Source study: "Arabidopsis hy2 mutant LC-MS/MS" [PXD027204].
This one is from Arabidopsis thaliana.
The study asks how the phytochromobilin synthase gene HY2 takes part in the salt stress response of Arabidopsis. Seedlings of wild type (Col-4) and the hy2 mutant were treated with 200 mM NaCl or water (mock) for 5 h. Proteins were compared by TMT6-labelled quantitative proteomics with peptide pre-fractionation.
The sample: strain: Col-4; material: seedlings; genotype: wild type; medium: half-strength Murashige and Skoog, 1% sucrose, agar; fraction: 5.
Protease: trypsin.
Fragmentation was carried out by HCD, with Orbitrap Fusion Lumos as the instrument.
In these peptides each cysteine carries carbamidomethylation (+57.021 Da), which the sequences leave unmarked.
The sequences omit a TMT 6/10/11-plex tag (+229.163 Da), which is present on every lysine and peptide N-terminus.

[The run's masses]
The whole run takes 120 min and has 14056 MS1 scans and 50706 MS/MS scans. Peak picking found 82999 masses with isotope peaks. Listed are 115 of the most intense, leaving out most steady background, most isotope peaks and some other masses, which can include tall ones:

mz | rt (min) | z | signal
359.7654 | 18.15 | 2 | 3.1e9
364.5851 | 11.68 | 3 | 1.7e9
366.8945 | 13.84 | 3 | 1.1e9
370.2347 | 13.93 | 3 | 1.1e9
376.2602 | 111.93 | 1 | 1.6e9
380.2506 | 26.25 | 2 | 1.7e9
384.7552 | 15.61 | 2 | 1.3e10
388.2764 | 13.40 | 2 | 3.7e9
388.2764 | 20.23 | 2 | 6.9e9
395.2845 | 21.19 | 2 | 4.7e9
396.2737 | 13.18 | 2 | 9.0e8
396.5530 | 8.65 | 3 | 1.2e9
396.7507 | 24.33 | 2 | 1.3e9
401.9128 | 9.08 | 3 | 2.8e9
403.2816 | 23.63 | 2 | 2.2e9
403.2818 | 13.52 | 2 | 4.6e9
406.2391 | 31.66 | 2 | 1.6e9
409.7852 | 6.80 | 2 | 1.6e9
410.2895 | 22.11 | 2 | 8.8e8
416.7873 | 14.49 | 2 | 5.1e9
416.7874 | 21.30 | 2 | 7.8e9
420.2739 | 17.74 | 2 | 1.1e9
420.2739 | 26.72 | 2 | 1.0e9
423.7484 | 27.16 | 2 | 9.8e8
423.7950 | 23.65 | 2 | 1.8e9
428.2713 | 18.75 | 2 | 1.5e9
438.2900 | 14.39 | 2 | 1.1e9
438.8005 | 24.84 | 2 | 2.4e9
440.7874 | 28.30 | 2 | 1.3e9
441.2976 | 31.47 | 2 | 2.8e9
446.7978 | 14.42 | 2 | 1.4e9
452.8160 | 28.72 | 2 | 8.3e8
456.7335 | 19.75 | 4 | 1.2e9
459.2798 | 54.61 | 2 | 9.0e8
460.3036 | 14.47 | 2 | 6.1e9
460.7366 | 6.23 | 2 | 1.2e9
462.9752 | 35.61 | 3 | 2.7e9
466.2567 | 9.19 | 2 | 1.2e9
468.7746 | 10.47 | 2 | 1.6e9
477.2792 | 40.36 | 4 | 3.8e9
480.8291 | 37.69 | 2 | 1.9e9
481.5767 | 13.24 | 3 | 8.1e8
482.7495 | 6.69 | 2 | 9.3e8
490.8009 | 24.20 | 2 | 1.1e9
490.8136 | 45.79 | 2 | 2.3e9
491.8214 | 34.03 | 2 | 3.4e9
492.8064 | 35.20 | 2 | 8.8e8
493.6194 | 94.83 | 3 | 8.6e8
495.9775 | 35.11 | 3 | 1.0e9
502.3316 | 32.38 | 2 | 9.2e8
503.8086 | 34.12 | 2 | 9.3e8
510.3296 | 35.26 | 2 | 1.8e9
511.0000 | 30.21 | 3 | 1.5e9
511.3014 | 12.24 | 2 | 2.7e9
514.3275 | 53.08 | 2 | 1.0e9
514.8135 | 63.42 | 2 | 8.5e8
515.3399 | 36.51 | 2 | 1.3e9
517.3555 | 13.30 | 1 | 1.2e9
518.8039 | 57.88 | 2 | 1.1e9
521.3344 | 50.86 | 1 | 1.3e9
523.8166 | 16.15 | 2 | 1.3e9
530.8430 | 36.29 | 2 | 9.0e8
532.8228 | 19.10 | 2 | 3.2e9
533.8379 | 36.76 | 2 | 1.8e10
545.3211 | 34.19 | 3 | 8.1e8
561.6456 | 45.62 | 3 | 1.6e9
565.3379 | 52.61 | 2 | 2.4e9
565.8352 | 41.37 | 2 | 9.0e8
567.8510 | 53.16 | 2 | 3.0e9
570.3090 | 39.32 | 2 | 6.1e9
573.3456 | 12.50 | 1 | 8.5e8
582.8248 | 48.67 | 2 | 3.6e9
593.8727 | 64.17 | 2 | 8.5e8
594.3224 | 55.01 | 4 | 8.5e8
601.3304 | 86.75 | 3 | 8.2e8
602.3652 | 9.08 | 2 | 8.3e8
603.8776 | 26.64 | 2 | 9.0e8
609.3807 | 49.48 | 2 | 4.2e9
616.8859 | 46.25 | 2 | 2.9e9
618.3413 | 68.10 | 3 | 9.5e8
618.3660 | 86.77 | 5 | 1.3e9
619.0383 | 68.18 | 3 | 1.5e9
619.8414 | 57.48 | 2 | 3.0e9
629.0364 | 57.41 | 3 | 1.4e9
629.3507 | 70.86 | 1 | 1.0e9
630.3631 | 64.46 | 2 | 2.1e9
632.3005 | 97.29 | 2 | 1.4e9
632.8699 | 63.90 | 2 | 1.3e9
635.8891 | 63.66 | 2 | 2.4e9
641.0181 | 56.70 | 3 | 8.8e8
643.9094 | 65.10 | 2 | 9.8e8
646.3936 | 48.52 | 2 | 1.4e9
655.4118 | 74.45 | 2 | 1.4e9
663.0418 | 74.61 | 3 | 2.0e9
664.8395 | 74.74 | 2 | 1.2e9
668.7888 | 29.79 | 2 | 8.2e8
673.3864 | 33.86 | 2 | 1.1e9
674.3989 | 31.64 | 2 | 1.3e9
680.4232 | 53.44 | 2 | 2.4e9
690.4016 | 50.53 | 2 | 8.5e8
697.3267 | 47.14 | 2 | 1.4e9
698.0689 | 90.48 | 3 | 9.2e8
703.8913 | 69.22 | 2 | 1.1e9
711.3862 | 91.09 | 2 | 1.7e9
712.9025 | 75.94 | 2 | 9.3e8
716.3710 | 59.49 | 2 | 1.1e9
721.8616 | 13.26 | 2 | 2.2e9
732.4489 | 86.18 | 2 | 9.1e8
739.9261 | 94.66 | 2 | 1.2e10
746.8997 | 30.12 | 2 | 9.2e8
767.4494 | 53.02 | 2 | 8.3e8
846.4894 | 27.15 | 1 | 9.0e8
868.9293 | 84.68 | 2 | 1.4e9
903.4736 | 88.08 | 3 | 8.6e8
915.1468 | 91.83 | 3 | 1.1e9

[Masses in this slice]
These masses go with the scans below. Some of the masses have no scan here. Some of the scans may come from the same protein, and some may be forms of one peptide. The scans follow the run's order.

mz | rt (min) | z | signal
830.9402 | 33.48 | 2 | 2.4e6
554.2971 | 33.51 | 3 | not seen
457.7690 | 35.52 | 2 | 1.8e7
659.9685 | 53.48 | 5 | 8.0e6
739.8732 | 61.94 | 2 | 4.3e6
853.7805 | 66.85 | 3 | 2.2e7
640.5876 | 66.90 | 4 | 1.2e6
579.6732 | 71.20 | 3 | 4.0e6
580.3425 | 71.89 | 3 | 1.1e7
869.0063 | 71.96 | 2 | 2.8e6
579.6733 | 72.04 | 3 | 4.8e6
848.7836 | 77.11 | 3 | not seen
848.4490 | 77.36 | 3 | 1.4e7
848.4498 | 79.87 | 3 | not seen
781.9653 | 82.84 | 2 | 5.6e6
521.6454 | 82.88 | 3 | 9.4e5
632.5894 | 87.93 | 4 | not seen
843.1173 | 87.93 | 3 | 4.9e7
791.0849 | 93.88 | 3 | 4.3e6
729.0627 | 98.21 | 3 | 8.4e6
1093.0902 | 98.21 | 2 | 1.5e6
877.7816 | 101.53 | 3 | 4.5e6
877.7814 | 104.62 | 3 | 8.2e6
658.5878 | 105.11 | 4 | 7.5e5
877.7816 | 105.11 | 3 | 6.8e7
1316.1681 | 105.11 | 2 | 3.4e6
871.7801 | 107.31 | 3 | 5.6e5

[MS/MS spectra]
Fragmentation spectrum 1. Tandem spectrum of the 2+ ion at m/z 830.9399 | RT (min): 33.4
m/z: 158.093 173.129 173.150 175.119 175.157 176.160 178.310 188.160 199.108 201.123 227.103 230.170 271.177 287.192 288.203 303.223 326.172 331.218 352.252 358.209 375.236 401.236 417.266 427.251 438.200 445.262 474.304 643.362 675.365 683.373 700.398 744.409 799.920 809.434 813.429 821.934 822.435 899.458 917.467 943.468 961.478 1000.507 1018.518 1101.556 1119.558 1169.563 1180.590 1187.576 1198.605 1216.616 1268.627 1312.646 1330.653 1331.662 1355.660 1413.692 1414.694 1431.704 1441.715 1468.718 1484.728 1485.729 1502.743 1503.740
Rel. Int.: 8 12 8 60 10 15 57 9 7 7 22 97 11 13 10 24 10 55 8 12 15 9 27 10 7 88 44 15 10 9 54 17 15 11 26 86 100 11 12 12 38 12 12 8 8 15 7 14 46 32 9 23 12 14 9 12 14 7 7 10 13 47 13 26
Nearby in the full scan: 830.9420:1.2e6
Fragment ions: nothing assigned
Ranking: not identified

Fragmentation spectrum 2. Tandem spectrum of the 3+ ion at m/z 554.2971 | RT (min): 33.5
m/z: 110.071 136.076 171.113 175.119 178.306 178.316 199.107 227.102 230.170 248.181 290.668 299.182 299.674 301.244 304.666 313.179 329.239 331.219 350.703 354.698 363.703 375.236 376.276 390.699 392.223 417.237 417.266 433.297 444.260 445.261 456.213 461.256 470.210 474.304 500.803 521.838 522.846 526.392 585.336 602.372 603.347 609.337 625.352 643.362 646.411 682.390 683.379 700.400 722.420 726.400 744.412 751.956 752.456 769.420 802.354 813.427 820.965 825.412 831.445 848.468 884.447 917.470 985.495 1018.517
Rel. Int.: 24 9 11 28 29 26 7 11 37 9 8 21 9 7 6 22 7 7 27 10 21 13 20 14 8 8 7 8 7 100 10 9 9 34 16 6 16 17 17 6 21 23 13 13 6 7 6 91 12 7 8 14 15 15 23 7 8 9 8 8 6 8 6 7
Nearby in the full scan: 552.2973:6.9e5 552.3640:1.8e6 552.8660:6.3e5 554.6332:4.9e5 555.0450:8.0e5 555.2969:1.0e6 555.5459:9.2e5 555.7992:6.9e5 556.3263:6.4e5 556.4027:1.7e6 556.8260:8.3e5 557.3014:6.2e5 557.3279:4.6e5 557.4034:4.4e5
Fragment ions: nothing assigned
Ranking: unidentified

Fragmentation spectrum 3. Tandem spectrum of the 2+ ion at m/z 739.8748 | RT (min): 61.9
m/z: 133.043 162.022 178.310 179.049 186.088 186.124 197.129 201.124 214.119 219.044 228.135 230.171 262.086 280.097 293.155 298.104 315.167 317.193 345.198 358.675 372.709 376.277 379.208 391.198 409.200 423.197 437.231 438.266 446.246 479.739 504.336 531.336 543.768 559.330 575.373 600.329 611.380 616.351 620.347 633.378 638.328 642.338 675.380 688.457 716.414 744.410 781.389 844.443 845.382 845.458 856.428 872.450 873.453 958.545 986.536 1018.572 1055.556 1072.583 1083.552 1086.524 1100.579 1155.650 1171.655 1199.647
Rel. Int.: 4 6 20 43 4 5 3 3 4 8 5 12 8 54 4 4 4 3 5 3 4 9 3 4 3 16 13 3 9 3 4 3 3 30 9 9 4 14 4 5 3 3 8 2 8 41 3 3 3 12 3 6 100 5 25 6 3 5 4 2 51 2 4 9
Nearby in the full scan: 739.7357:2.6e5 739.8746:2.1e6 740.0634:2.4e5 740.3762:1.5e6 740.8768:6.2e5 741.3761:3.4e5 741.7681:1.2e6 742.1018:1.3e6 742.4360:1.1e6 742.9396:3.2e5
Fragment ions:
y(1) +C 179.049
y(2) +T 280.097
b(1) +D 345.198
b(2) +T 446.246
b(3) +L 559.330
b(4) +G 616.351
b(5) +Q 744.410
b(6) +E 873.453
b(7) +I 986.536
b(8) +N 1100.579
b(9) +V 1199.647
y(2)-H2O 262.086
y(7)-H2O 845.382
b(6)-NH3 856.428
b(8)-NH3 1083.552
a(3) 531.336
a(5) 716.414
a(6) 845.458
a(7) 958.545
a(8) 1072.583
a(9) 1171.655
internal GQ 186.088
internal NV-CO 186.124
internal VT 201.124
internal NV 214.119
internal IN 228.135
internal NVT 315.167
imm(C(cam)) 133.043
intact tag 230.171
Ranking: {"DTLGQEINVTC": "99%"}
From: ATP synthase subunit beta, chloroplastic (atpB, P19366)

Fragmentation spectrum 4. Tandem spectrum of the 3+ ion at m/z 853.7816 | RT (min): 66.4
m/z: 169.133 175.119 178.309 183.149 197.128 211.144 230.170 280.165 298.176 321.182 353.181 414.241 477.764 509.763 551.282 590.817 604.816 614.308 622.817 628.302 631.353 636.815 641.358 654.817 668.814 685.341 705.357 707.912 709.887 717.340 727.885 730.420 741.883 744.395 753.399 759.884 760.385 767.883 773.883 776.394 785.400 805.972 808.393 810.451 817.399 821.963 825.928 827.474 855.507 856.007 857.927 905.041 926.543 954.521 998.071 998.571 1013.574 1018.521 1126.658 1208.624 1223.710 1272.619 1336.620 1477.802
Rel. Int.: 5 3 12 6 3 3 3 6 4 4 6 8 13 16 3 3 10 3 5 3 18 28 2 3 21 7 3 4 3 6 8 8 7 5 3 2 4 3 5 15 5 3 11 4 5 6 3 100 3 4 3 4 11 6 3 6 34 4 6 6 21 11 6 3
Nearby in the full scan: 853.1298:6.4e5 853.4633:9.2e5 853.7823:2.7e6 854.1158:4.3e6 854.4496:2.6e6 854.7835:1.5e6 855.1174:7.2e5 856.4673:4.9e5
Fragment ions:
y(1) +R 175.119
y(7) 631.353
y(8) +V 730.420
y(9) +P 827.474
y(9)^2 414.241
y(10) +V 926.543
y(11) +S 1013.574
y(12) +L 1126.658
y(13) +P 1223.710
b(4) 705.357
b(4)^2 353.181
b(7) +VVD 1018.521
b(7)^2 509.763
b(10) +M[Oxidation]GN 1336.620
b(10)^2 668.814
b(11)^2 +P 717.340
b(12)^2 +L 773.883
b(13)^2 +S 817.399
y(9)-NH3 810.451
b(4)-CH4SO 641.358
b(7)-CH4SO 954.521
b(10)-CH4SO 1272.619
b(13)-H2O^2 808.393
b(14)-H2O^2 857.927
internal VP-CO 169.133
internal PL-CO 183.149
internal VP 197.128
internal PL 211.144
internal PLS-H2O 280.165
internal PLS 298.176
intact tag 230.170
Ranking: {"RGM[Oxidation]DVVDM[Oxidation]GNPLSVPVGGATLGR": "90%"}
From: ATP synthase subunit beta, chloroplastic (atpB, P19366)

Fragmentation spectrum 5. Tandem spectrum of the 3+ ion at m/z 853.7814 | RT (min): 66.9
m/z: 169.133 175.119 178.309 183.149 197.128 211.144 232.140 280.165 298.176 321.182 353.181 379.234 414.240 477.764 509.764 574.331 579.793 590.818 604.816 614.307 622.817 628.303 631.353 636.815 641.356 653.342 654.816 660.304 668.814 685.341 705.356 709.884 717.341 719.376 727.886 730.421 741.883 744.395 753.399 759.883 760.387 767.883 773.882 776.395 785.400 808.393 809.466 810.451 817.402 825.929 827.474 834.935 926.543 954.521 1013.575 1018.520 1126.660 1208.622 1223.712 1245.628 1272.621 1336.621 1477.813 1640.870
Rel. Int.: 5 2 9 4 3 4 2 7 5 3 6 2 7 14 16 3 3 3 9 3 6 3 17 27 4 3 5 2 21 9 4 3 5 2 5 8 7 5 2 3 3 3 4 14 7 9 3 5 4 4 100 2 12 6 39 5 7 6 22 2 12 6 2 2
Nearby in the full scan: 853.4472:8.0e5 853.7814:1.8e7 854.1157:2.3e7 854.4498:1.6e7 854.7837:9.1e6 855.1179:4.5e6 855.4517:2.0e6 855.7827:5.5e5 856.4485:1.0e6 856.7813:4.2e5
The same precursor as scan 4. The peaks in common include scan 4's y(7), y(8), y(9), y(9)^2, y(10), y(11), y(12) and y(13).
Fragment ions:
y(1) +R 175.119
y(2) +G 232.140
y(6) 574.331
y(7) +G 631.353
y(8) +V 730.421
y(9) +P 827.474
y(9)^2 414.240
y(10) +V 926.543
y(11) +S 1013.575
y(12) +L 1126.660
y(13) +P 1223.712
b(4) 705.356
b(4)^2 353.181
b(7) +VVD 1018.520
b(7)^2 509.764
b(10) +M[Oxidation]GN 1336.621
b(10)^2 668.814
b(11)^2 +P 717.341
b(12)^2 +L 773.882
b(13)^2 +S 817.402
y(9)-H2O 809.466
y(9)-NH3 810.451
y(16)-CH4SO 1477.813
b(4)-CH4SO 641.356
b(7)-CH4SO 954.521
b(10)-CH4SO 1272.621
b(10)-NH3^2 660.304
b(13)-H2O^2 808.393
internal VP-CO 169.133
internal PL-CO 183.149
internal VP 197.128
internal PL 211.144
internal PLS-H2O 280.165
internal PLS 298.176
Ranking: {"RGM[Oxidation]DVVDM[Oxidation]GNPLSVPVGGATLGR": "99%"}
From: ATP synthase subunit beta, chloroplastic (atpB, P19366)

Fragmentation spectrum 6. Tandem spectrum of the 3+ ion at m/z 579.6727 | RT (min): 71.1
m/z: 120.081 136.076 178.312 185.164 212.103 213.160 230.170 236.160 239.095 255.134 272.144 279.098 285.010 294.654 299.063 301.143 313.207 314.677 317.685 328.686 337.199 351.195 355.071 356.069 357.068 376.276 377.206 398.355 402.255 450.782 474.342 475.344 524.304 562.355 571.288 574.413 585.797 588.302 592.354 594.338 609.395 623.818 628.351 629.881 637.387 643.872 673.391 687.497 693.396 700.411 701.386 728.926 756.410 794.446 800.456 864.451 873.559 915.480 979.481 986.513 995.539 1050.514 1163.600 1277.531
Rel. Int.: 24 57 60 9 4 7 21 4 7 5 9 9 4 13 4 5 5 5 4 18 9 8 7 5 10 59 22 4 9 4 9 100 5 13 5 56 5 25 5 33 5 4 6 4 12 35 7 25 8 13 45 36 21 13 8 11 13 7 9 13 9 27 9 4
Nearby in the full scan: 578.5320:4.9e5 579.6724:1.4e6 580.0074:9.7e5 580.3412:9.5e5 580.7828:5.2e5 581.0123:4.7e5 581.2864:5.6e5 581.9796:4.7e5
Fragment ions:
y(1) +K 376.276
y(2) +V 475.344
y(3) +V 574.413
y(4) +L 687.497
y(6) +N[Deamidated]A 873.559
b(1) +M[Oxidation] 377.206
b(3) +PN 588.302
b(4) +I 701.386
b(5) +Y 864.451
b(6) +N[Deamidated] 979.481
b(7) +A 1050.514
b(8) +L 1163.600
b(3)-CH4SO 524.304
b(4)-CH4SO 637.387
b(5)-CH4SO 800.456
b(6)-CH4SO 915.480
b(7)-CH4SO 986.513
a(4) 673.391
internal LV-CO 185.164
internal PN 212.103
internal LV 213.160
internal YN[Deamidated] 279.098
imm(Y) 136.076
intact tag 230.170
Ranking: {"M[Oxidation]PNIYN[Deamidated]ALVVK": "99%"}
From: ATP synthase subunit beta, chloroplastic (atpB, P19366)

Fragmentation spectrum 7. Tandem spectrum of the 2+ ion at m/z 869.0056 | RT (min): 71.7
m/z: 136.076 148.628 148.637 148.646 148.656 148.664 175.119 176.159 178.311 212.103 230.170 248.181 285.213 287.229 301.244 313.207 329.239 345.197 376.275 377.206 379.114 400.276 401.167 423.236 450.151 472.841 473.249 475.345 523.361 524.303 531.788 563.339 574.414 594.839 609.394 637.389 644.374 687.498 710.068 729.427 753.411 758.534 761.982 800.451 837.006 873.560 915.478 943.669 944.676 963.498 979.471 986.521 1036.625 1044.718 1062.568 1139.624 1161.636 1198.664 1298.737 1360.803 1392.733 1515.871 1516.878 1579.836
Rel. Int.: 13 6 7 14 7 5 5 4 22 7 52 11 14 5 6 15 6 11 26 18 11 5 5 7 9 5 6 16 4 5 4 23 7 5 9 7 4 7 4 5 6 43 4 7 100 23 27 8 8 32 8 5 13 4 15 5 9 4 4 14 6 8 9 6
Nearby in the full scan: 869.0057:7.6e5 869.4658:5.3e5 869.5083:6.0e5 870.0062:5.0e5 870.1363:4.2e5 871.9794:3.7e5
The same neutral mass as scan 6, in a different charge state. The peaks in common include that scan's b(1), b(6), y(1), y(2), y(3), y(4) and y(6).
Fragment ions:
y(1) +K 376.275
y(2) +V 475.345
y(3) +V 574.414
y(4) +L 687.498
y(5) +A 758.534
y(6) +N[Deamidated] 873.560
y(7) +Y 1036.625
y(10) +PNI 1360.803
b(1) +M[Oxidation] 377.206
b(6) 979.471
b(3)-CH4SO 524.303
b(4)-CH4SO 637.389
b(5)-CH4SO 800.451
b(6)-CH4SO 915.478
b(7)-CH4SO 986.521
b(9)-CH4SO 1198.664
precursor-CH4SO^2 837.006
imm(Y) 136.076
intact tag 230.170
Ranking: {"M[Oxidation]PNIYN[Deamidated]ALVVK": "99%"}
From: ATP synthase subunit beta, chloroplastic (atpB, P19366)

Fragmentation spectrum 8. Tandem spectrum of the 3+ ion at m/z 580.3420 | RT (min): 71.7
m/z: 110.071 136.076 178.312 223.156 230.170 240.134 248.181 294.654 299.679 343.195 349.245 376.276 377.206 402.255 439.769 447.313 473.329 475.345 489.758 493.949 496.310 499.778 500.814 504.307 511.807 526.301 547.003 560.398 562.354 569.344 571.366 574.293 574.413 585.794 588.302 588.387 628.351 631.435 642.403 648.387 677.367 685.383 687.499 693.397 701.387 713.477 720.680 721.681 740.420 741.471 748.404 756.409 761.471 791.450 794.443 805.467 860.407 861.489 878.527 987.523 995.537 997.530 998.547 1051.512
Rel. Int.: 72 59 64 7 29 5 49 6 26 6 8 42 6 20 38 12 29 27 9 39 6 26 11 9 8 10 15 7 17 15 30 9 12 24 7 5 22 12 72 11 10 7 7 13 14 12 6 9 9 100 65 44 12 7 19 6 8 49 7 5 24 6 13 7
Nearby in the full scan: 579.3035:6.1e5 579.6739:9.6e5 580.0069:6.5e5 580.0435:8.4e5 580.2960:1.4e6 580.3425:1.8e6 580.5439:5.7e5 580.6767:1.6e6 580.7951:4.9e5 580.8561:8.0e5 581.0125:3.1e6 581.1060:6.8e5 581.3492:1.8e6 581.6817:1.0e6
Fragment ions:
y(1) +K 376.276
y(2) +V 475.345
y(3) +V 574.413
y(4) +L 687.499
b(1) +M[Oxidation] 377.206
b(3) +PN 588.302
b(4) +I 701.387
imm(Y) 136.076
intact tag 230.170
Ranking: {"M[Oxidation]PNIYN[Deamidated]ALVVK picked at isotope +2": "70%"}
From: ATP synthase subunit beta, chloroplastic (atpB, P19366), if the peptide is right

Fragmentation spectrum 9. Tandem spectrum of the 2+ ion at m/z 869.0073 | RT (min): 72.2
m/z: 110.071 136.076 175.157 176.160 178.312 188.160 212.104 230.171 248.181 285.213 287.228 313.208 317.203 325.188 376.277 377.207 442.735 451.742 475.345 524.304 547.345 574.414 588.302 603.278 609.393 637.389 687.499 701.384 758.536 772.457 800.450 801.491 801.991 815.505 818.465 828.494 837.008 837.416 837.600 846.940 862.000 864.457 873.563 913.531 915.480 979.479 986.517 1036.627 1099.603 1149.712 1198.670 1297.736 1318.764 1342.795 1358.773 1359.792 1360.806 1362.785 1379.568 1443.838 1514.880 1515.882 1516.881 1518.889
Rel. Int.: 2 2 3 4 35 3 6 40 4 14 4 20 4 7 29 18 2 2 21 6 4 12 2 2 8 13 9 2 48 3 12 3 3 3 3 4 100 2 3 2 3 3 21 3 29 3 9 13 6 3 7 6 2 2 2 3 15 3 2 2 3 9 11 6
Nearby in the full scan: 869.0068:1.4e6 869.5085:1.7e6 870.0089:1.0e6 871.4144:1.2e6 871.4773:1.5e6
The same precursor as scan 7. Recurring here: scan 7's y(1), y(2), y(3), y(4), y(5), y(6), y(7) and y(10).
Fragment ions:
y(1) +K 376.277
y(2) +V 475.345
y(3) +V 574.414
y(4) +L 687.499
y(5) +A 758.536
y(6) +N[Deamidated] 873.563
y(7) +Y 1036.627
y(8) +I 1149.712
y(10) +PN 1360.806
b(1) +M[Oxidation] 377.207
b(3) +PN 588.302
b(4) +I 701.384
b(5) +Y 864.457
b(6) +N[Deamidated] 979.479
b(3)-CH4SO 524.304
b(4)-CH4SO 637.389
b(5)-CH4SO 800.450
b(6)-CH4SO 915.480
b(7)-CH4SO 986.517
b(8)-CH4SO 1099.603
b(9)-CH4SO 1198.670
b(10)-CH4SO 1297.736
precursor-CH4SO^2 837.008
internal PNI 325.188
internal PNIYN[Deamidated] 603.278
imm(Y) 136.076
intact tag 230.171
Ranking: {"M[Oxidation]PNIYN[Deamidated]ALVVK": "99%"}
From: ATP synthase subunit beta, chloroplastic (atpB, P19366)

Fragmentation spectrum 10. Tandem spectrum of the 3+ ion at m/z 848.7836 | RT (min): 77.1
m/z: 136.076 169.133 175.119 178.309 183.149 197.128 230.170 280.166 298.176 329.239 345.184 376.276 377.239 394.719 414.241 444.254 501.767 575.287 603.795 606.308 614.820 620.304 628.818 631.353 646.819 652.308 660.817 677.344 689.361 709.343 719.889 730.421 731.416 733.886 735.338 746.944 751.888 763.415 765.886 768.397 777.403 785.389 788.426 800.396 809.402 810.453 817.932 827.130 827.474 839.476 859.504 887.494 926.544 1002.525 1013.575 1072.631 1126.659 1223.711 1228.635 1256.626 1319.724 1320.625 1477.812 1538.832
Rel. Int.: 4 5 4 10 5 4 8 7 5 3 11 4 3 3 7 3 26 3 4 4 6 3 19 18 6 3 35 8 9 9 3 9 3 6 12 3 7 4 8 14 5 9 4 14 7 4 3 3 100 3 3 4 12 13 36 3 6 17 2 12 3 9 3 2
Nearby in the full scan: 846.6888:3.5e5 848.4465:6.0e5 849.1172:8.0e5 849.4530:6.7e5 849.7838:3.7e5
Fragment ions:
y(1) +R 175.119
y(7) 631.353
y(8) +V 730.421
y(9) +P 827.474
y(9)^2 414.241
y(10) +V 926.544
y(11) +S 1013.575
y(12) +L 1126.659
y(13) +P 1223.711
b(4) 689.361
b(4)^2 345.184
b(5) +V 788.426
b(5)^2 394.719
b(6) +V 887.494
b(6)^2 444.254
b(7) +D 1002.525
b(7)^2 501.767
b(8)^2 +M[Oxidation] 575.287
b(9)^2 +G 603.795
b(10) +N 1320.625
b(10)^2 660.817
b(11)^2 +P 709.343
b(12)^2 +L 765.886
b(13)^2 +S 809.402
y(9)-NH3 810.453
y(16)-CH4SO 1477.812
b(10)-CH4SO 1256.626
b(10)-NH3^2 652.308
b(13)-H2O^2 800.396
a(6) 859.504
internal VP-CO 169.133
internal VP 197.128
internal PLS-H2O 280.166
internal PLS 298.176
intact tag 230.170
Ranking: {"RGMDVVDM[Oxidation]GNPLSVPVGGATLGR picked at isotope +1": "99%"}
From: ATP synthase subunit beta, chloroplastic (atpB, P19366)

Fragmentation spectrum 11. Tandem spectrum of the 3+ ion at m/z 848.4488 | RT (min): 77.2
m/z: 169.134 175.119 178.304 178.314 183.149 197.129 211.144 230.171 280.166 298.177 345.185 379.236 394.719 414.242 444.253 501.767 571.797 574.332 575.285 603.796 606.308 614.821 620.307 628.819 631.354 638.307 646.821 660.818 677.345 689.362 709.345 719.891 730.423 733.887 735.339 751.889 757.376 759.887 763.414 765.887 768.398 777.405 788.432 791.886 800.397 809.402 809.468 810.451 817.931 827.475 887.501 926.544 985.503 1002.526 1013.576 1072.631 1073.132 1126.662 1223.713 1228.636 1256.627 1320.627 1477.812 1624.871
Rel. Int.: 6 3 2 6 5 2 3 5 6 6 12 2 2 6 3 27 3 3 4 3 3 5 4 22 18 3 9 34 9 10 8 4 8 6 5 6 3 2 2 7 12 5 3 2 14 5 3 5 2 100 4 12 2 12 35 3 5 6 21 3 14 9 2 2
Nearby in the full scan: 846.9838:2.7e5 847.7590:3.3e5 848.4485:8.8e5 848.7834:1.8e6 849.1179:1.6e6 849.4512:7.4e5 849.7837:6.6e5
Against scan 5, this peptide measures about 16.00 Da lighter. Shared peaks include scan 5's y(7), y(8), y(9), y(9)^2, y(10), y(11), y(12) and y(13). Shifted by that mass, divided by the ion's charge: scan 5's b(4) to 689.362, b(4)^2 to 345.185, b(7) to 1002.526, b(7)^2 to 501.767, b(10) to 1320.627.
Fragment ions:
y(1) +R 175.119
y(7) 631.354
y(8) +V 730.423
y(9) +P 827.475
y(9)^2 414.242
y(10) +V 926.544
y(11) +S 1013.576
y(12) +L 1126.662
y(13) +P 1223.713
b(3) +RGM 574.332
b(4) +D 689.362
b(4)^2 345.185
b(5) +V 788.432
b(5)^2 394.719
b(6) +V 887.501
b(6)^2 444.253
b(7) +D 1002.526
b(7)^2 501.767
b(8)^2 +M[Oxidation] 575.285
b(9)^2 +G 603.796
b(10) +N 1320.627
b(10)^2 660.818
b(11)^2 +P 709.345
b(12)^2 +L 765.887
b(13)^2 +S 809.402
b(17)^2 985.503
y(9)-H2O 809.468
y(9)-NH3 810.451
y(16)-CH4SO 1477.812
b(10)-CH4SO 1256.627
b(12)-NH3^2 757.376
b(13)-H2O^2 800.397
internal VP-CO 169.134
internal PL-CO 183.149
internal VP 197.129
internal PL 211.144
internal PLS-H2O 280.166
internal PLS 298.177
intact tag 230.171
Ranking: {"RGMDVVDM[Oxidation]GNPLSVPVGGATLGR": "99%"}
From: ATP synthase subunit beta, chloroplastic (atpB, P19366)

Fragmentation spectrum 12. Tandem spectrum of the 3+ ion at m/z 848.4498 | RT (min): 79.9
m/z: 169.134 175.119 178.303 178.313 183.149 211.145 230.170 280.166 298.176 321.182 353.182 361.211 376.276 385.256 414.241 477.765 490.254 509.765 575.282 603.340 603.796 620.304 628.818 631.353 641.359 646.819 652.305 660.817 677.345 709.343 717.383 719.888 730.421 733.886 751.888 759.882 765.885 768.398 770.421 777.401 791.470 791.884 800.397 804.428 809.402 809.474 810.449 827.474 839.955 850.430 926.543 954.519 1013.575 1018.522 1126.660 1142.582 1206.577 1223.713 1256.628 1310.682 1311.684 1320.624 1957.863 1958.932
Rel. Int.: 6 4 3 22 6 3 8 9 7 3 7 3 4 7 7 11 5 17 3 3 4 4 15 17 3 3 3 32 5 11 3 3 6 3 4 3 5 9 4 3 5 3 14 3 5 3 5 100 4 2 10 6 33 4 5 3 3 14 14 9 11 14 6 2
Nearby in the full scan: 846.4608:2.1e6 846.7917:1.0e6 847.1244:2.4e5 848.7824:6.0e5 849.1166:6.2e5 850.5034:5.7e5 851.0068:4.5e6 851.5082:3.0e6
The same precursor as scan 11, but 3 min later. A modification may sit on another residue here, which would move the fragments between the two sites. The peaks in common include scan 11's y(7), y(8), y(9), y(9)^2, y(10), y(11), y(12) and y(13).
Fragment ions:
y(1) +R 175.119
y(7) 631.353
y(8) +V 730.421
y(9) +P 827.474
y(9)^2 414.241
y(10) +V 926.543
y(11) +S 1013.575
y(12) +L 1126.660
y(13) +P 1223.713
b(4)^2 353.182
b(5) +V 804.428
b(7) +VD 1018.522
b(7)^2 509.765
b(8)^2 +M 575.282
b(9) +G 1206.577
b(9)^2 603.796
b(10) +N 1320.624
b(10)^2 660.817
b(11)^2 +P 709.343
b(12)^2 +L 765.885
b(13)^2 +S 809.402
y(9)-NH3 810.449
b(4)-CH4SO 641.359
b(7)-CH4SO 954.519
b(9)-CH4SO 1142.582
b(10)-CH4SO 1256.628
b(10)-NH3^2 652.305
b(13)-H2O^2 800.397
internal PL-CO 183.149
internal PL 211.145
internal PLS-H2O 280.166
internal PLS 298.176
intact tag 230.170
Ranking: {"RGM[Oxidation]DVVDMGNPLSVPVGGATLGR": "99%"}
From: ATP synthase subunit beta, chloroplastic (atpB, P19366)

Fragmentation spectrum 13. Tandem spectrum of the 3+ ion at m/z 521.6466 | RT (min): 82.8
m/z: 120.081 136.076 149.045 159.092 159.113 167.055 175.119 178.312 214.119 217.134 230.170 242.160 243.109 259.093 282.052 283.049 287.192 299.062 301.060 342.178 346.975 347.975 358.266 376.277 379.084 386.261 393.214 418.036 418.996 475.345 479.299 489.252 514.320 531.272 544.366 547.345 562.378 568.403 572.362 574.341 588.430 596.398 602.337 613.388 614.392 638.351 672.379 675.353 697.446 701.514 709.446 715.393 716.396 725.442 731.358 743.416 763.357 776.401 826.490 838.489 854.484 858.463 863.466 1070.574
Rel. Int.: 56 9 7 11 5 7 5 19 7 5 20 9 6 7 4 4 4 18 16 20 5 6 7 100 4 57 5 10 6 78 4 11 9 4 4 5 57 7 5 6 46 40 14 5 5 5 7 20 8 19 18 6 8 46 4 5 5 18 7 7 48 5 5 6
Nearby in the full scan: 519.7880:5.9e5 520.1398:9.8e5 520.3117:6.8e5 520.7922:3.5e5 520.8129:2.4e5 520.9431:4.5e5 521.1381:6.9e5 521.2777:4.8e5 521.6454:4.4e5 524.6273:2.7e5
Fragment ions:
y(1) +K 376.277
y(2) +V 475.345
y(3) +S 562.378
y(4) +F 709.446
y(5) +E 838.489
b(1) +G 287.192
b(2) +V 386.261
b(4) +PL 596.398
b(5) +E 725.442
b(6) +E 854.484
y(3)-H2O 544.366
b(8)-H2O 1070.574
a(2) 358.266
a(4) 568.403
a(5) 697.446
a(6) 826.490
internal EE 259.093
imm(F) 120.081
intact tag 230.170
Ranking: {"GVPLEEFSVK": "99%"}
From: Splicing factor Cactin (CTN, F4I2J8)

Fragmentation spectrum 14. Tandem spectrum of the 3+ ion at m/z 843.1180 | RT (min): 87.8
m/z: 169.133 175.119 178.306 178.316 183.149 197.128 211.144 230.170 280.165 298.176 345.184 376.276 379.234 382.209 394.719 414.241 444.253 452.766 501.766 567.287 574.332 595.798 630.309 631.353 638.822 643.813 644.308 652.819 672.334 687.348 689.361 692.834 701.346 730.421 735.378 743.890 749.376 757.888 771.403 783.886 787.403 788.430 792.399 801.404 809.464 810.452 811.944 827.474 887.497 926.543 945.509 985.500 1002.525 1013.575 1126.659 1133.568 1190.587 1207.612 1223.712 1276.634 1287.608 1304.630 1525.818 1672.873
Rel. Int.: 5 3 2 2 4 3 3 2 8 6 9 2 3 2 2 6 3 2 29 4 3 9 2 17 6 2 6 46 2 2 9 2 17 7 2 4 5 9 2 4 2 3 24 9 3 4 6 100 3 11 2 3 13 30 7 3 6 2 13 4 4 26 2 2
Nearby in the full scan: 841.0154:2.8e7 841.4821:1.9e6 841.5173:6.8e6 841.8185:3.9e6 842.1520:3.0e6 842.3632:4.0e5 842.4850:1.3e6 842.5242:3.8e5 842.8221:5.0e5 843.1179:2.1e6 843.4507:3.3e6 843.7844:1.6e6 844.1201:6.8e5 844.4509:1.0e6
Relative to scan 11, the neutral mass is about 15.99 Da lighter. The peaks in common include that scan's y(7), y(8), y(9), y(9)^2, y(10), y(11), y(12) and y(13). Moved by the same mass, divided by the ion's charge: that scan's b(8)^2 to 567.287, b(9)^2 to 595.798, b(10) to 1304.630, b(10)^2 to 652.819, b(11)^2 to 701.346.
Fragment ions:
y(1) +R 175.119
y(7) 631.353
y(8) +V 730.421
y(9) +P 827.474
y(9)^2 414.241
y(10) +V 926.543
y(11) +S 1013.575
y(12) +L 1126.659
y(13) +P 1223.712
y(16) +MGN 1525.818
b(3) +RGM 574.332
b(4) +D 689.361
b(4)^2 345.184
b(5) +V 788.430
b(5)^2 394.719
b(6) +V 887.497
b(6)^2 444.253
b(7) +D 1002.525
b(7)^2 501.766
b(8) +M 1133.568
b(8)^2 567.287
b(9) +G 1190.587
b(9)^2 595.798
b(10) +N 1304.630
b(10)^2 652.819
b(11)^2 +P 701.346
b(12)^2 +L 757.888
b(13)^2 +S 801.404
y(9)-H2O 809.464
y(9)-NH3 810.452
b(4)-NH3 672.334
b(5)-NH3 771.403
b(7)-NH3 985.500
b(10)-NH3 1287.608
b(10)-H2O^2 643.813
b(10)-NH3^2 644.308
b(11)-NH3^2 692.834
b(12)-NH3^2 749.376
b(13)-H2O^2 792.399
a(10) 1276.634
internal VP-CO 169.133
internal PL-CO 183.149
internal VP 197.128
internal PL 211.144
internal PLS-H2O 280.165
internal PLS 298.176
internal GNPL 382.209
intact tag 230.170
Ranking: {"RGMDVVDMGNPLSVPVGGATLGR": "99%"}
From: ATP synthase subunit beta, chloroplastic (atpB, P19366)

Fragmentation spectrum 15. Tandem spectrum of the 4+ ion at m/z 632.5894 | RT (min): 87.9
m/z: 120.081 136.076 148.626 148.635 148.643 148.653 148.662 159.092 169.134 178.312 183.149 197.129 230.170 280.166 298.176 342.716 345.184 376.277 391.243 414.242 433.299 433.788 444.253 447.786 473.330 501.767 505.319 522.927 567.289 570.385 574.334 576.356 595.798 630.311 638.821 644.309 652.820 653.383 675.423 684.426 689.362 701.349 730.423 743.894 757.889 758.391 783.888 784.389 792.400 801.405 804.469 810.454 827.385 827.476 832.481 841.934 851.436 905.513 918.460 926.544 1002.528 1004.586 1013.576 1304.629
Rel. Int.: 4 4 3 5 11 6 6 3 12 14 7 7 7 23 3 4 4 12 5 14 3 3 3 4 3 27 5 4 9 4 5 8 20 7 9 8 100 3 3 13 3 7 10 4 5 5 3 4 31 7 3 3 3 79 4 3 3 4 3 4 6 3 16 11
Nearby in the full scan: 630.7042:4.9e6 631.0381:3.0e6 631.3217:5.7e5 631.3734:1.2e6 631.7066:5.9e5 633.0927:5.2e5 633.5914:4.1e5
Same neutral mass as scan 14, in a different charge state and at about the same time. The peaks in common include that scan's b(11)^2, b(12)^2, b(13)^2, y(8), y(9), y(9)^2, y(10) and y(11).
Fragment ions:
y(8) 730.423
y(9) +P 827.476
y(9)^2 414.242
y(10) +V 926.544
y(11) +S 1013.576
b(3) +RGM 574.334
b(4) +D 689.362
b(4)^2 345.184
b(6)^2 +VV 444.253
b(7) +D 1002.528
b(7)^2 501.767
b(8)^2 +M 567.289
b(9)^2 +G 595.798
b(10) +N 1304.629
b(10)^2 652.820
b(11)^2 +P 701.349
b(12)^2 +L 757.889
b(13)^2 +S 801.405
y(9)-NH3 810.454
b(10)-NH3^2 644.309
b(13)-H2O^2 792.400
b(14)-H2O^2 841.934
internal VP-CO 169.134
internal VP 197.129
internal PLS-H2O 280.166
internal PLS 298.176
intact tag 230.170
b(12)^2 M+1 758.391
Ranking: {"RGMDVVDMGNPLSVPVGGATLGR": "99%"}
From: ATP synthase subunit beta, chloroplastic (atpB, P19366)
Apparently also in the isolation window: VLQNPIVTEVAEK, 3+, precursor 633.39. Ions: y(1) 376.277, y(2) 505.319, b(3) 570.385, y(3) 576.356, y(4) 675.423, b(4) 684.426, y(5) 804.469, y(6) 905.513, y(7) 1004.586

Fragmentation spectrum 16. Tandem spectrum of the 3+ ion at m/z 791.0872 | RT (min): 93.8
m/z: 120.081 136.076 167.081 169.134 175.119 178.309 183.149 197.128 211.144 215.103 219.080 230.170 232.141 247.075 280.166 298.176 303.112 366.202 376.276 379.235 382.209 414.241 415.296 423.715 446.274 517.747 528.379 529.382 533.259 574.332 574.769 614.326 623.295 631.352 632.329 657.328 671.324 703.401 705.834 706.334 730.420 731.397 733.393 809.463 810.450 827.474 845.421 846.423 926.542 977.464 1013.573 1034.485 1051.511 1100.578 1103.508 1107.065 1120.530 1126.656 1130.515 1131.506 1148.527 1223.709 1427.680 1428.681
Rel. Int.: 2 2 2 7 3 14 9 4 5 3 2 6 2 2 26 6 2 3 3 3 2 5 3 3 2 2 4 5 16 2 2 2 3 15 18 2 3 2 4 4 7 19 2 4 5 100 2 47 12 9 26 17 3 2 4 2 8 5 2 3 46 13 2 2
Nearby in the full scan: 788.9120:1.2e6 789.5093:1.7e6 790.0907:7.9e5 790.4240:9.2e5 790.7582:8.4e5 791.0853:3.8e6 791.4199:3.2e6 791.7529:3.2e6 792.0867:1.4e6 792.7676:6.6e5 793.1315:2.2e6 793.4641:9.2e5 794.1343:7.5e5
Compared with scan 15, the neutral mass is about 156.09 Da lighter. The peaks in common include that scan's y(8), y(9), y(9)^2, y(10) and y(11). Moved by the same mass: scan 15's b(4) to 533.259 (b(3) here), b(7) to 846.423 (b(6) here), b(10) to 1148.527 (b(9) here).
Fragment ions:
y(1) +R 175.119
y(2) +G 232.141
y(4) +TL 446.274
y(6) +GA 574.332
y(7) +G 631.352
y(8) +V 730.420
y(9) +P 827.474
y(9)^2 414.241
y(10) +V 926.542
y(11) +S 1013.573
y(12) +L 1126.656
y(13) +P 1223.709
b(3) +GMD 533.259
b(4) +V 632.329
b(5) +V 731.397
b(6) +D 846.423
b(7) +M 977.464
b(8) +G 1034.485
b(9) +N 1148.527
y(9)-H2O 809.463
y(9)-NH3 810.450
b(9)-H2O 1130.515
b(9)-NH3 1131.506
b(12)-H2O 1427.680
b(12)-NH3 1428.681
a(5) 703.401
a(9) 1120.530
internal VP-CO 169.134
internal PL-CO 183.149
internal VP 197.128
internal PL 211.144
internal DV 215.103
internal MD-CO 219.080
internal MD 247.075
internal PLS-H2O 280.166
internal PLS 298.176
internal MGN 303.112
internal GNPL 382.209
intact tag 230.170
Ranking: {"GMDVVDMGNPLSVPVGGATLGR": "99%"}
From: ATP synthase subunit beta, chloroplastic (atpB, P19366)

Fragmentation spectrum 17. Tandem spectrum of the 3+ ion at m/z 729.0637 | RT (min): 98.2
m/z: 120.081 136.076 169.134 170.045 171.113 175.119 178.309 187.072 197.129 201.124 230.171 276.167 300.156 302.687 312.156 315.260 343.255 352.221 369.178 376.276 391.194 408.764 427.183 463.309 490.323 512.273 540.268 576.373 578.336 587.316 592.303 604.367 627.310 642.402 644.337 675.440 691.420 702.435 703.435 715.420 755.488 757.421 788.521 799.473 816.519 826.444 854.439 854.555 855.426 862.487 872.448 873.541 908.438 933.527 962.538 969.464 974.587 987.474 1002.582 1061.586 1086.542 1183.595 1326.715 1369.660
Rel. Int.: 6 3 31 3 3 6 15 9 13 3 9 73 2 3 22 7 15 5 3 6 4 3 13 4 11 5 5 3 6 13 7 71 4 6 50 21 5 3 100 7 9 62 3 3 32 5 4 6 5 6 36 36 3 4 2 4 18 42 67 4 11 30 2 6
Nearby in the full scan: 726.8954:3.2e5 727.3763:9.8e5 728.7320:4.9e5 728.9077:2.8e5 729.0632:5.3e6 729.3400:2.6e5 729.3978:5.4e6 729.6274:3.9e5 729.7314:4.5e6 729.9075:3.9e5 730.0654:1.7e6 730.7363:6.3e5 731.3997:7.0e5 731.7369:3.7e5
Fragment ions:
y(1) +R 175.119
y(2) +T 276.167
y(3) +D 391.194
y(5) +PV 587.316
y(6) +G 644.337
y(7) +L 757.421
y(8) +N[Deamidated] 872.448
y(9) +D 987.474
y(10) +V 1086.542
y(11) +P 1183.595
y(11)^2 592.303
y(13) +GE 1369.660
b(1) +I 343.255
b(2) +F 490.323
b(3) +N 604.367
b(4) +V 703.435
b(5) +L 816.519
b(6) +G 873.541
b(7) +E 1002.582
y(6)-NH3 627.310
y(8)-H2O 854.439
y(8)-NH3 855.426
y(9)-H2O 969.464
a(1) 315.260
a(3) 576.373
a(4) 675.440
a(5) 788.521
a(7) 974.587
internal PV-CO 169.134
internal LG 171.113
internal GE 187.072
internal PV 197.129
internal LGE 300.156
internal PVD 312.156
internal GPVD 369.178
internal PVDN[Deamidated] 427.183
internal PVDN[Deamidated]L 540.268
imm(F) 120.081
intact tag 230.171
Ranking: {"IFNVLGEPVDN[Deamidated]LGPVDTR": "99%"}
From: ATP synthase subunit beta, chloroplastic (atpB, P19366)

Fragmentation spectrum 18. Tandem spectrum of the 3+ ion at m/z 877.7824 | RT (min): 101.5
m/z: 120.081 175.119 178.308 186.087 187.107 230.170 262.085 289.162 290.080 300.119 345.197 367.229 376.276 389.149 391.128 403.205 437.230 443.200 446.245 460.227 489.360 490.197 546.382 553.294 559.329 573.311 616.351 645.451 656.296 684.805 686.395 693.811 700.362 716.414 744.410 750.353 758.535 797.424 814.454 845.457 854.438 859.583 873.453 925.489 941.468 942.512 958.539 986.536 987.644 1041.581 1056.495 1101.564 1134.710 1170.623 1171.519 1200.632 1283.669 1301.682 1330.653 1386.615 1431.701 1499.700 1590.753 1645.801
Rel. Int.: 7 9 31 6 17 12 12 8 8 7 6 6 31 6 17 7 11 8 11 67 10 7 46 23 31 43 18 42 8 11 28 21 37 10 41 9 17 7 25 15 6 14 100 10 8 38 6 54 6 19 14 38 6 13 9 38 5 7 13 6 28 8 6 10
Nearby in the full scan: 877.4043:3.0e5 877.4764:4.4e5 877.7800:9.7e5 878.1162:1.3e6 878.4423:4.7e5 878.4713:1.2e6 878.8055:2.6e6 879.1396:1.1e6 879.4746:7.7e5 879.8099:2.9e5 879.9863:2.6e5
Against scan 3, the neutral mass is about 1152.59 Da heavier. The peaks in common include scan 3's b(1), b(2), b(3), b(4), b(5), b(6) and b(7).
Fragment ions:
y(1) +R 175.119
y(2) +N 289.162
y(3) +N 403.205
y(4) +G 460.227
y(5) +L 573.311
y(6) +L 686.395
y(7) +Q 814.454
y(8) +Q 942.512
y(9) +V 1041.581
y(10) +E 1170.623
y(11) +C 1330.653
y(12) +T 1431.701
y(14) +N[Deamidated]V 1645.801
b(1) +D 345.197
b(2) +T 446.245
b(3) +L 559.329
b(4) +G 616.351
b(5) +Q 744.410
b(6) +E 873.453
b(7) +I 986.536
b(8) +N[Deamidated] 1101.564
b(9) +V 1200.632
b(10) +T 1301.682
b(12) +CE 1590.753
y(4)-NH3 443.200
y(7)-NH3 797.424
y(8)-NH3 925.489
b(10)-H2O 1283.669
a(5) 716.414
a(6) 845.457
a(7) 958.539
internal GQ 186.087
internal TC 262.085
internal CE 290.080
internal CEV 389.149
internal TCE 391.128
internal VTCE 490.197
intact tag 230.170
Ranking: {"DTLGQEIN[Deamidated]VTCEVQQLLGNNR": "99%"}
From: ATP synthase subunit beta, chloroplastic (atpB, P19366)

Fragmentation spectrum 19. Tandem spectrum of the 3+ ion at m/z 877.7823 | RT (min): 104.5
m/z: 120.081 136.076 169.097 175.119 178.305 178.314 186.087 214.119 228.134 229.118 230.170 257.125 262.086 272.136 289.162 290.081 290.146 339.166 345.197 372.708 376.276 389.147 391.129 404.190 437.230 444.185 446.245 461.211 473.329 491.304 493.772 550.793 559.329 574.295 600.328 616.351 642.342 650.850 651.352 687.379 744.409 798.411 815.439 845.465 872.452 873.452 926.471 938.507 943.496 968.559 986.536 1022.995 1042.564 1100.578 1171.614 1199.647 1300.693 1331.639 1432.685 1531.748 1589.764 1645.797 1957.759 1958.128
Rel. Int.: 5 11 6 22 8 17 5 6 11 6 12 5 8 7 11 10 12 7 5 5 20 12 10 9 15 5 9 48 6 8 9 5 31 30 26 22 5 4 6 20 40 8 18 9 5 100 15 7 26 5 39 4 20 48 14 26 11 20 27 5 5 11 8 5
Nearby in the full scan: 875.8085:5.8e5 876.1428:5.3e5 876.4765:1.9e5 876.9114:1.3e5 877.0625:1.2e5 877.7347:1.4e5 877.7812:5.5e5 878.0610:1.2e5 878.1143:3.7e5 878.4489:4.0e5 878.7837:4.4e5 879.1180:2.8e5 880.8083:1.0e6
Same precursor as scan 18, but 3 min later. A modification may sit on another residue here, which would move the fragments between the two sites. Shared peaks include that scan's b(2), b(3), b(4), b(5), b(6), b(7), y(1) and y(14).
Fragment ions:
y(1) +R 175.119
y(2) +N[Deamidated] 290.146
y(3) +N 404.190
y(4) +G 461.211
y(5) +L 574.295
y(6) +L 687.379
y(7) +Q 815.439
y(8) +Q 943.496
y(9) +V 1042.564
y(10) +E 1171.614
y(11) +C 1331.639
y(12) +T 1432.685
y(13) +V 1531.748
y(14) +N 1645.797
b(1) +D 345.197
b(2) +T 446.245
b(3) +L 559.329
b(4) +G 616.351
b(5) +Q 744.409
b(6) +E 873.452
b(7) +I 986.536
b(8) +N 1100.578
b(9) +V 1199.647
b(10) +T 1300.693
b(12) +CE 1589.764
y(2)-H2O 272.136
y(4)-NH3 444.185
y(7)-NH3 798.411
y(8)-NH3 926.471
internal GQ 186.087
internal NV 214.119
internal IN 228.134
internal EV 229.118
internal QQ 257.125
internal TC 262.086
internal CE 290.081
internal CEV 389.147
internal TCE 391.129
intact tag 230.170
Ranking: {"DTLGQEINVTCEVQQLLGNN[Deamidated]R": "50%", "DTLGQEINVTCEVQQLLGN[Deamidated]NR": "45%"}
Positional isomers that this scan does not fully resolve.
From: ATP synthase subunit beta, chloroplastic (atpB, P19366)

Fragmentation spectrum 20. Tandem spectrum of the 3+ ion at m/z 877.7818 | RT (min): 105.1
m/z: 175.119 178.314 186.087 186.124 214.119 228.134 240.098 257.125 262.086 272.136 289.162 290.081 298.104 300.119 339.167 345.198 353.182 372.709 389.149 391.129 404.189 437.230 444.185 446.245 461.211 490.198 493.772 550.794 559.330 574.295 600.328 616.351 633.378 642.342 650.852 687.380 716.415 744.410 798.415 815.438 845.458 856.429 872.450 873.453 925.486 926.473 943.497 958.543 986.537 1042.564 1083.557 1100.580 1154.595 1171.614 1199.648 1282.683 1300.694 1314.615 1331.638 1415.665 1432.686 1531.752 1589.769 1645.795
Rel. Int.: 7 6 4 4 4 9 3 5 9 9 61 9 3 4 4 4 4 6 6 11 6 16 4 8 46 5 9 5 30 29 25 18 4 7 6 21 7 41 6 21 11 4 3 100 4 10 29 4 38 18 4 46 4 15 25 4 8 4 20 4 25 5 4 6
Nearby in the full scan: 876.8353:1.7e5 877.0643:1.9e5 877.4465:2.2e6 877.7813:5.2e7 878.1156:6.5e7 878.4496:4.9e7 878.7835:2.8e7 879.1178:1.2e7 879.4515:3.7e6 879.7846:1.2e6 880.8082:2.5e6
Same precursor as scan 18, but 4 min later. A modification may sit on another residue here, which would move the fragments between the two sites. Shared peaks include that scan's b(3), b(4), b(5), b(6), b(7), y(1), y(2) and y(14).
Fragment ions:
y(1) +R 175.119
y(2) +N 289.162
y(3) +N[Deamidated] 404.189
y(4) +G 461.211
y(5) +L 574.295
y(6) +L 687.380
y(7) +Q 815.438
y(8) +Q 943.497
y(9) +V 1042.564
y(10) +E 1171.614
y(11) +C 1331.638
y(12) +T 1432.686
y(13) +V 1531.752
y(14) +N 1645.795
b(1) +D 345.198
b(2) +T 446.245
b(3) +L 559.330
b(4) +G 616.351
b(5) +Q 744.410
b(6) +E 873.453
b(7) +I 986.537
b(8) +N 1100.580
b(9) +V 1199.648
b(10) +T 1300.694
b(12) +CE 1589.769
y(2)-NH3 272.136
y(4)-NH3 444.185
y(7)-NH3 798.415
y(8)-NH3 926.473
y(11)-NH3 1314.615
y(12)-NH3 1415.665
b(6)-NH3 856.429
b(8)-NH3 1083.557
b(10)-H2O 1282.683
a(5) 716.415
a(6) 845.458
a(7) 958.543
internal GQ 186.087
internal NV-CO 186.124
internal NV 214.119
internal IN 228.134
internal QQ 257.125
internal TC 262.086
internal CE 290.081
internal CEV 389.149
internal TCE 391.129
internal VTCE 490.198
Ranking: {"DTLGQEINVTCEVQQLLGN[Deamidated]NR": "99%"}
From: ATP synthase subunit beta, chloroplastic (atpB, P19366)

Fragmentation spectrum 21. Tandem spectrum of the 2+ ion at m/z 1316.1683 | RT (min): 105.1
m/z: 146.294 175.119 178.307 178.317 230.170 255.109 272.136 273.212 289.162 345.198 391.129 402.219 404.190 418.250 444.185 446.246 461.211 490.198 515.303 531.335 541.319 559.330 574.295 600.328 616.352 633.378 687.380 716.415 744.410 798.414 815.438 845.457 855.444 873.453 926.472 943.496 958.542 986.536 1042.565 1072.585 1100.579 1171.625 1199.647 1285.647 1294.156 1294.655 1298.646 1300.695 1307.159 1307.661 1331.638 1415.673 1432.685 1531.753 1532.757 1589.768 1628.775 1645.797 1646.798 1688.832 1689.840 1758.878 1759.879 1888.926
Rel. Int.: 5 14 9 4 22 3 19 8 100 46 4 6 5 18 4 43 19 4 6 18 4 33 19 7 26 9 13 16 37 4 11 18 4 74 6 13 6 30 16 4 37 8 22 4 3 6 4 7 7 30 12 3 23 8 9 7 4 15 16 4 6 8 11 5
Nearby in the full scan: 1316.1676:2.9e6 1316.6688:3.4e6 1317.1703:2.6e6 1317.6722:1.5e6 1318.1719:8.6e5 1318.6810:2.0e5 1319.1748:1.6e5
The same neutral mass as scan 20, in a different charge state and at about the same time. Recurring here: scan 20's y(6), y(7), y(8), y(9), y(11), y(12), y(13) and y(14).
Fragment ions:
y(1) +R 175.119
y(2) +N 289.162
y(3) +N[Deamidated] 404.190
y(4) +G 461.211
y(5) +L 574.295
y(6) +L 687.380
y(7) +Q 815.438
y(8) +Q 943.496
y(9) +V 1042.565
y(11) +CE 1331.638
y(12) +T 1432.685
y(13) +V 1531.753
y(14) +N 1645.797
y(15) +I 1758.878
b(1) +D 345.198
b(2) +T 446.246
b(3) +L 559.330
b(4) +G 616.352
b(5) +Q 744.410
b(6) +E 873.453
b(7) +I 986.536
b(8) +N 1100.579
b(9) +V 1199.647
b(10) +T 1300.695
b(12) +CE 1589.768
b(13) +V 1688.832
y(2)-NH3 272.136
y(4)-NH3 444.185
y(7)-NH3 798.414
y(8)-NH3 926.472
y(14)-NH3 1628.775
b(3)-H2O 541.319
b(6)-H2O 855.444
a(2) 418.250
a(3) 531.335
a(5) 716.415
a(6) 845.457
a(7) 958.542
a(8) 1072.585
precursor-H2O^2 1307.159
precursor-NH3^2 1307.661
internal TCE 391.129
internal VTCE 490.198
intact tag 230.170
y(13) M+1 1532.757
y(14) M+1 1646.798
b(13) M+1 1689.840
y(15) M+1 1759.879
Ranking: {"DTLGQEINVTCEVQQLLGN[Deamidated]NR": "99%"}
From: ATP synthase subunit beta, chloroplastic (atpB, P19366)

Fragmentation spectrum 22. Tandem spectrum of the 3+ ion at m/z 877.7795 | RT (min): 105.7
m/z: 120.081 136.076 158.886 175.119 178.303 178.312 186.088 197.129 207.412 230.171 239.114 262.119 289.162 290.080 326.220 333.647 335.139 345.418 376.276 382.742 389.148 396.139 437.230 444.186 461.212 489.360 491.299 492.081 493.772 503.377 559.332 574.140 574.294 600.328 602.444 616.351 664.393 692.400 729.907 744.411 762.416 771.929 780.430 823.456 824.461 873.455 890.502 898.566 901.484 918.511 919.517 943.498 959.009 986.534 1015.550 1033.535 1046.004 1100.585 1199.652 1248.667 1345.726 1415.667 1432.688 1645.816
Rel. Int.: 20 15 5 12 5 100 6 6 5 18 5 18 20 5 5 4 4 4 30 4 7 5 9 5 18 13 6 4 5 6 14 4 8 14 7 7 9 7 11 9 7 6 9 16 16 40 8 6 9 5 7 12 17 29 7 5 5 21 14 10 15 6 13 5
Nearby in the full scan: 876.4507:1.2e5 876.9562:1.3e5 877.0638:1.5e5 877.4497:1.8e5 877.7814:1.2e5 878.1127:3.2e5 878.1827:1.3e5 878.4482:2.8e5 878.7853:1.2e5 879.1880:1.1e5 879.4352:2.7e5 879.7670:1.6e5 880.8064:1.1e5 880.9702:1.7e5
Same neutral mass as scan 21, at another charge. Shared peaks include that scan's b(9), y(1), y(2), y(4), y(5), y(8), y(12) and y(14).
Fragment ions:
y(1) +R 175.119
y(2) +N 289.162
y(4) +GN[Deamidated] 461.212
y(5) +L 574.294
y(8) +QQL 943.498
y(12) 1432.688
y(14) +NV 1645.816
b(3) +DTL 559.332
b(4) +G 616.351
b(5) +Q 744.411
b(6) +E 873.455
b(7) +I 986.534
b(8) +N 1100.585
b(9) +V 1199.652
y(4)-NH3 444.186
y(12)-NH3 1415.667
internal CEV 389.148
intact tag 230.171
Ranking: {"DTLGQEINVTCEVQQLLGN[Deamidated]NR": "80%", "DTLGQEINVTCEVQQLLGNN[Deamidated]R": "15%"}
Positional isomers that this scan does not fully resolve.
From: ATP synthase subunit beta, chloroplastic (atpB, P19366)

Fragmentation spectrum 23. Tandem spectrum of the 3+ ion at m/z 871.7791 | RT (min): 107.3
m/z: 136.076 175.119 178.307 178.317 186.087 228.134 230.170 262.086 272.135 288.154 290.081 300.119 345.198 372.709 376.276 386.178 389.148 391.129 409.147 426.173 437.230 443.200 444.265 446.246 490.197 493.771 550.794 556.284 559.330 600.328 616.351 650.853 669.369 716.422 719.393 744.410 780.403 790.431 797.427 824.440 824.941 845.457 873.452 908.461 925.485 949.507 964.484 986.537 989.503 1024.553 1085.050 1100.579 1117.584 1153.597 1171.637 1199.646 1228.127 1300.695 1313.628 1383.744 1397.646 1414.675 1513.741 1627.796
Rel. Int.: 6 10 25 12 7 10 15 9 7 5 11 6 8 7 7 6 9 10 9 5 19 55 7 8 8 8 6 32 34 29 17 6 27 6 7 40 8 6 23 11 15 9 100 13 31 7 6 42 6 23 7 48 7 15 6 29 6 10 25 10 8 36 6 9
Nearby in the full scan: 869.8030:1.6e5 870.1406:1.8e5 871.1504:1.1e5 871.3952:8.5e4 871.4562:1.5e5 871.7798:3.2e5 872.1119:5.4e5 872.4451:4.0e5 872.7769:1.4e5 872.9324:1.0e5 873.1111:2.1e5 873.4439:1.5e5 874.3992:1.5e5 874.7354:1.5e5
Fragment ions:
y(1) +R 175.119
y(2) +N[Ammonia-loss] 272.135
y(3) +N 386.178
y(4) +G 443.200
y(5) +L 556.284
y(6) +L 669.369
y(7) +Q 797.427
y(8) +Q 925.485
y(9) +V 1024.553
y(10) +E 1153.597
y(11) +C 1313.628
y(12) +T 1414.675
y(13) +V 1513.741
y(14) +N 1627.796
b(1) +D 345.198
b(2) +T 446.246
b(3) +L 559.330
b(4) +G 616.351
b(5) +Q 744.410
b(6) +E 873.452
b(7) +I 986.537
b(8) +N 1100.579
b(9) +V 1199.646
b(10) +T 1300.695
y(4)-NH3 426.173
y(7)-NH3 780.403
y(8)-NH3 908.461
y(12)-NH3 1397.646
a(6) 845.457
internal GQ 186.087
internal IN 228.134
internal TC 262.086
internal CE 290.081
internal CEV 389.148
internal TCE 391.129
internal VTCE 490.197
intact tag 230.170
Ranking: {"DTLGQEINVTCEVQQLLGNN[Ammonia-loss]R": "40%", "DTLGQEINVTCEVQQLLGN[Ammonia-loss]NR": "35%"}
Positional isomers that this scan does not fully resolve.
From: ATP synthase subunit beta, chloroplastic (atpB, P19366), if the peptide is right

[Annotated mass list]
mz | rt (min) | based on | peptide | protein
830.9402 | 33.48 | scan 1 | not assigned | -
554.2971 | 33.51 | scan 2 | not assigned | -
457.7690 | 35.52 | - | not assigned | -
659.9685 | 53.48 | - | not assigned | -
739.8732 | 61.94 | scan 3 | DTLGQEINVTC | atpB
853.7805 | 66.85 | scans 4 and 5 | RGM[Oxidation]DVVDM[Oxidation]GNPLSVPVGGATLGR | atpB
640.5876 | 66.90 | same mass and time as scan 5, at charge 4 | RGM[Oxidation]DVVDM[Oxidation]GNPLSVPVGGATLGR | atpB
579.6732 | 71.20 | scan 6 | M[Oxidation]PNIYN[Deamidated]ALVVK | atpB
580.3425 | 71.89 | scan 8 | M[Oxidation]PNIYN[Deamidated]ALVVK picked at isotope +2 (uncertain) | atpB, if the peptide is right
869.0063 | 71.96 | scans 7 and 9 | M[Oxidation]PNIYN[Deamidated]ALVVK | atpB
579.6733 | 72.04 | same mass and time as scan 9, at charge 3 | M[Oxidation]PNIYN[Deamidated]ALVVK | atpB
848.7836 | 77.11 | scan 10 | RGMDVVDM[Oxidation]GNPLSVPVGGATLGR picked at isotope +1 | atpB
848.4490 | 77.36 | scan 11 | RGMDVVDM[Oxidation]GNPLSVPVGGATLGR | atpB
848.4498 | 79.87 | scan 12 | RGM[Oxidation]DVVDMGNPLSVPVGGATLGR | atpB
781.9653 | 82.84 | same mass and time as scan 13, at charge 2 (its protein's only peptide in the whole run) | GVPLEEFSVK | CTN (rests on one peptide)
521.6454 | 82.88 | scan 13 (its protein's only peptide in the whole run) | GVPLEEFSVK | CTN (rests on one peptide)
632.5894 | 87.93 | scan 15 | RGMDVVDMGNPLSVPVGGATLGR | atpB
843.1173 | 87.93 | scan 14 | RGMDVVDMGNPLSVPVGGATLGR | atpB
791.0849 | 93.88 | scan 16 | GMDVVDMGNPLSVPVGGATLGR | atpB
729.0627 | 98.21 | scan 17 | IFNVLGEPVDN[Deamidated]LGPVDTR | atpB
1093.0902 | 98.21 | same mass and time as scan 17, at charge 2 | IFNVLGEPVDN[Deamidated]LGPVDTR | atpB
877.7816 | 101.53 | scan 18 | DTLGQEIN[Deamidated]VTCEVQQLLGNNR | atpB
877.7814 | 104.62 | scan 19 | DTLGQEINVTCEVQQLLGNN[Deamidated]R (site uncertain) | atpB
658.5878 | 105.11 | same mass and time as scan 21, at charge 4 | DTLGQEINVTCEVQQLLGN[Deamidated]NR | atpB
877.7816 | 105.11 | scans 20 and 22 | DTLGQEINVTCEVQQLLGN[Deamidated]NR | atpB
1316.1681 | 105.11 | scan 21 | DTLGQEINVTCEVQQLLGN[Deamidated]NR | atpB
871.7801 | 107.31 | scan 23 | DTLGQEINVTCEVQQLLGNN[Ammonia-loss]R (only a guess) | atpB, if the peptide is right

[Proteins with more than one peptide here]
- Scans 3, 4, 5, 6, 7, 9, 10, 11, 12, 14, 15, 16, 17, 18, 19, 20, 21 and 22: 6 peptides of ATP synthase subunit beta, chloroplastic (atpB, P19366). These scans cover residues 40-50, 53-73 and 87-127 of its 498 residues. Scans 8 and 23 may belong here too.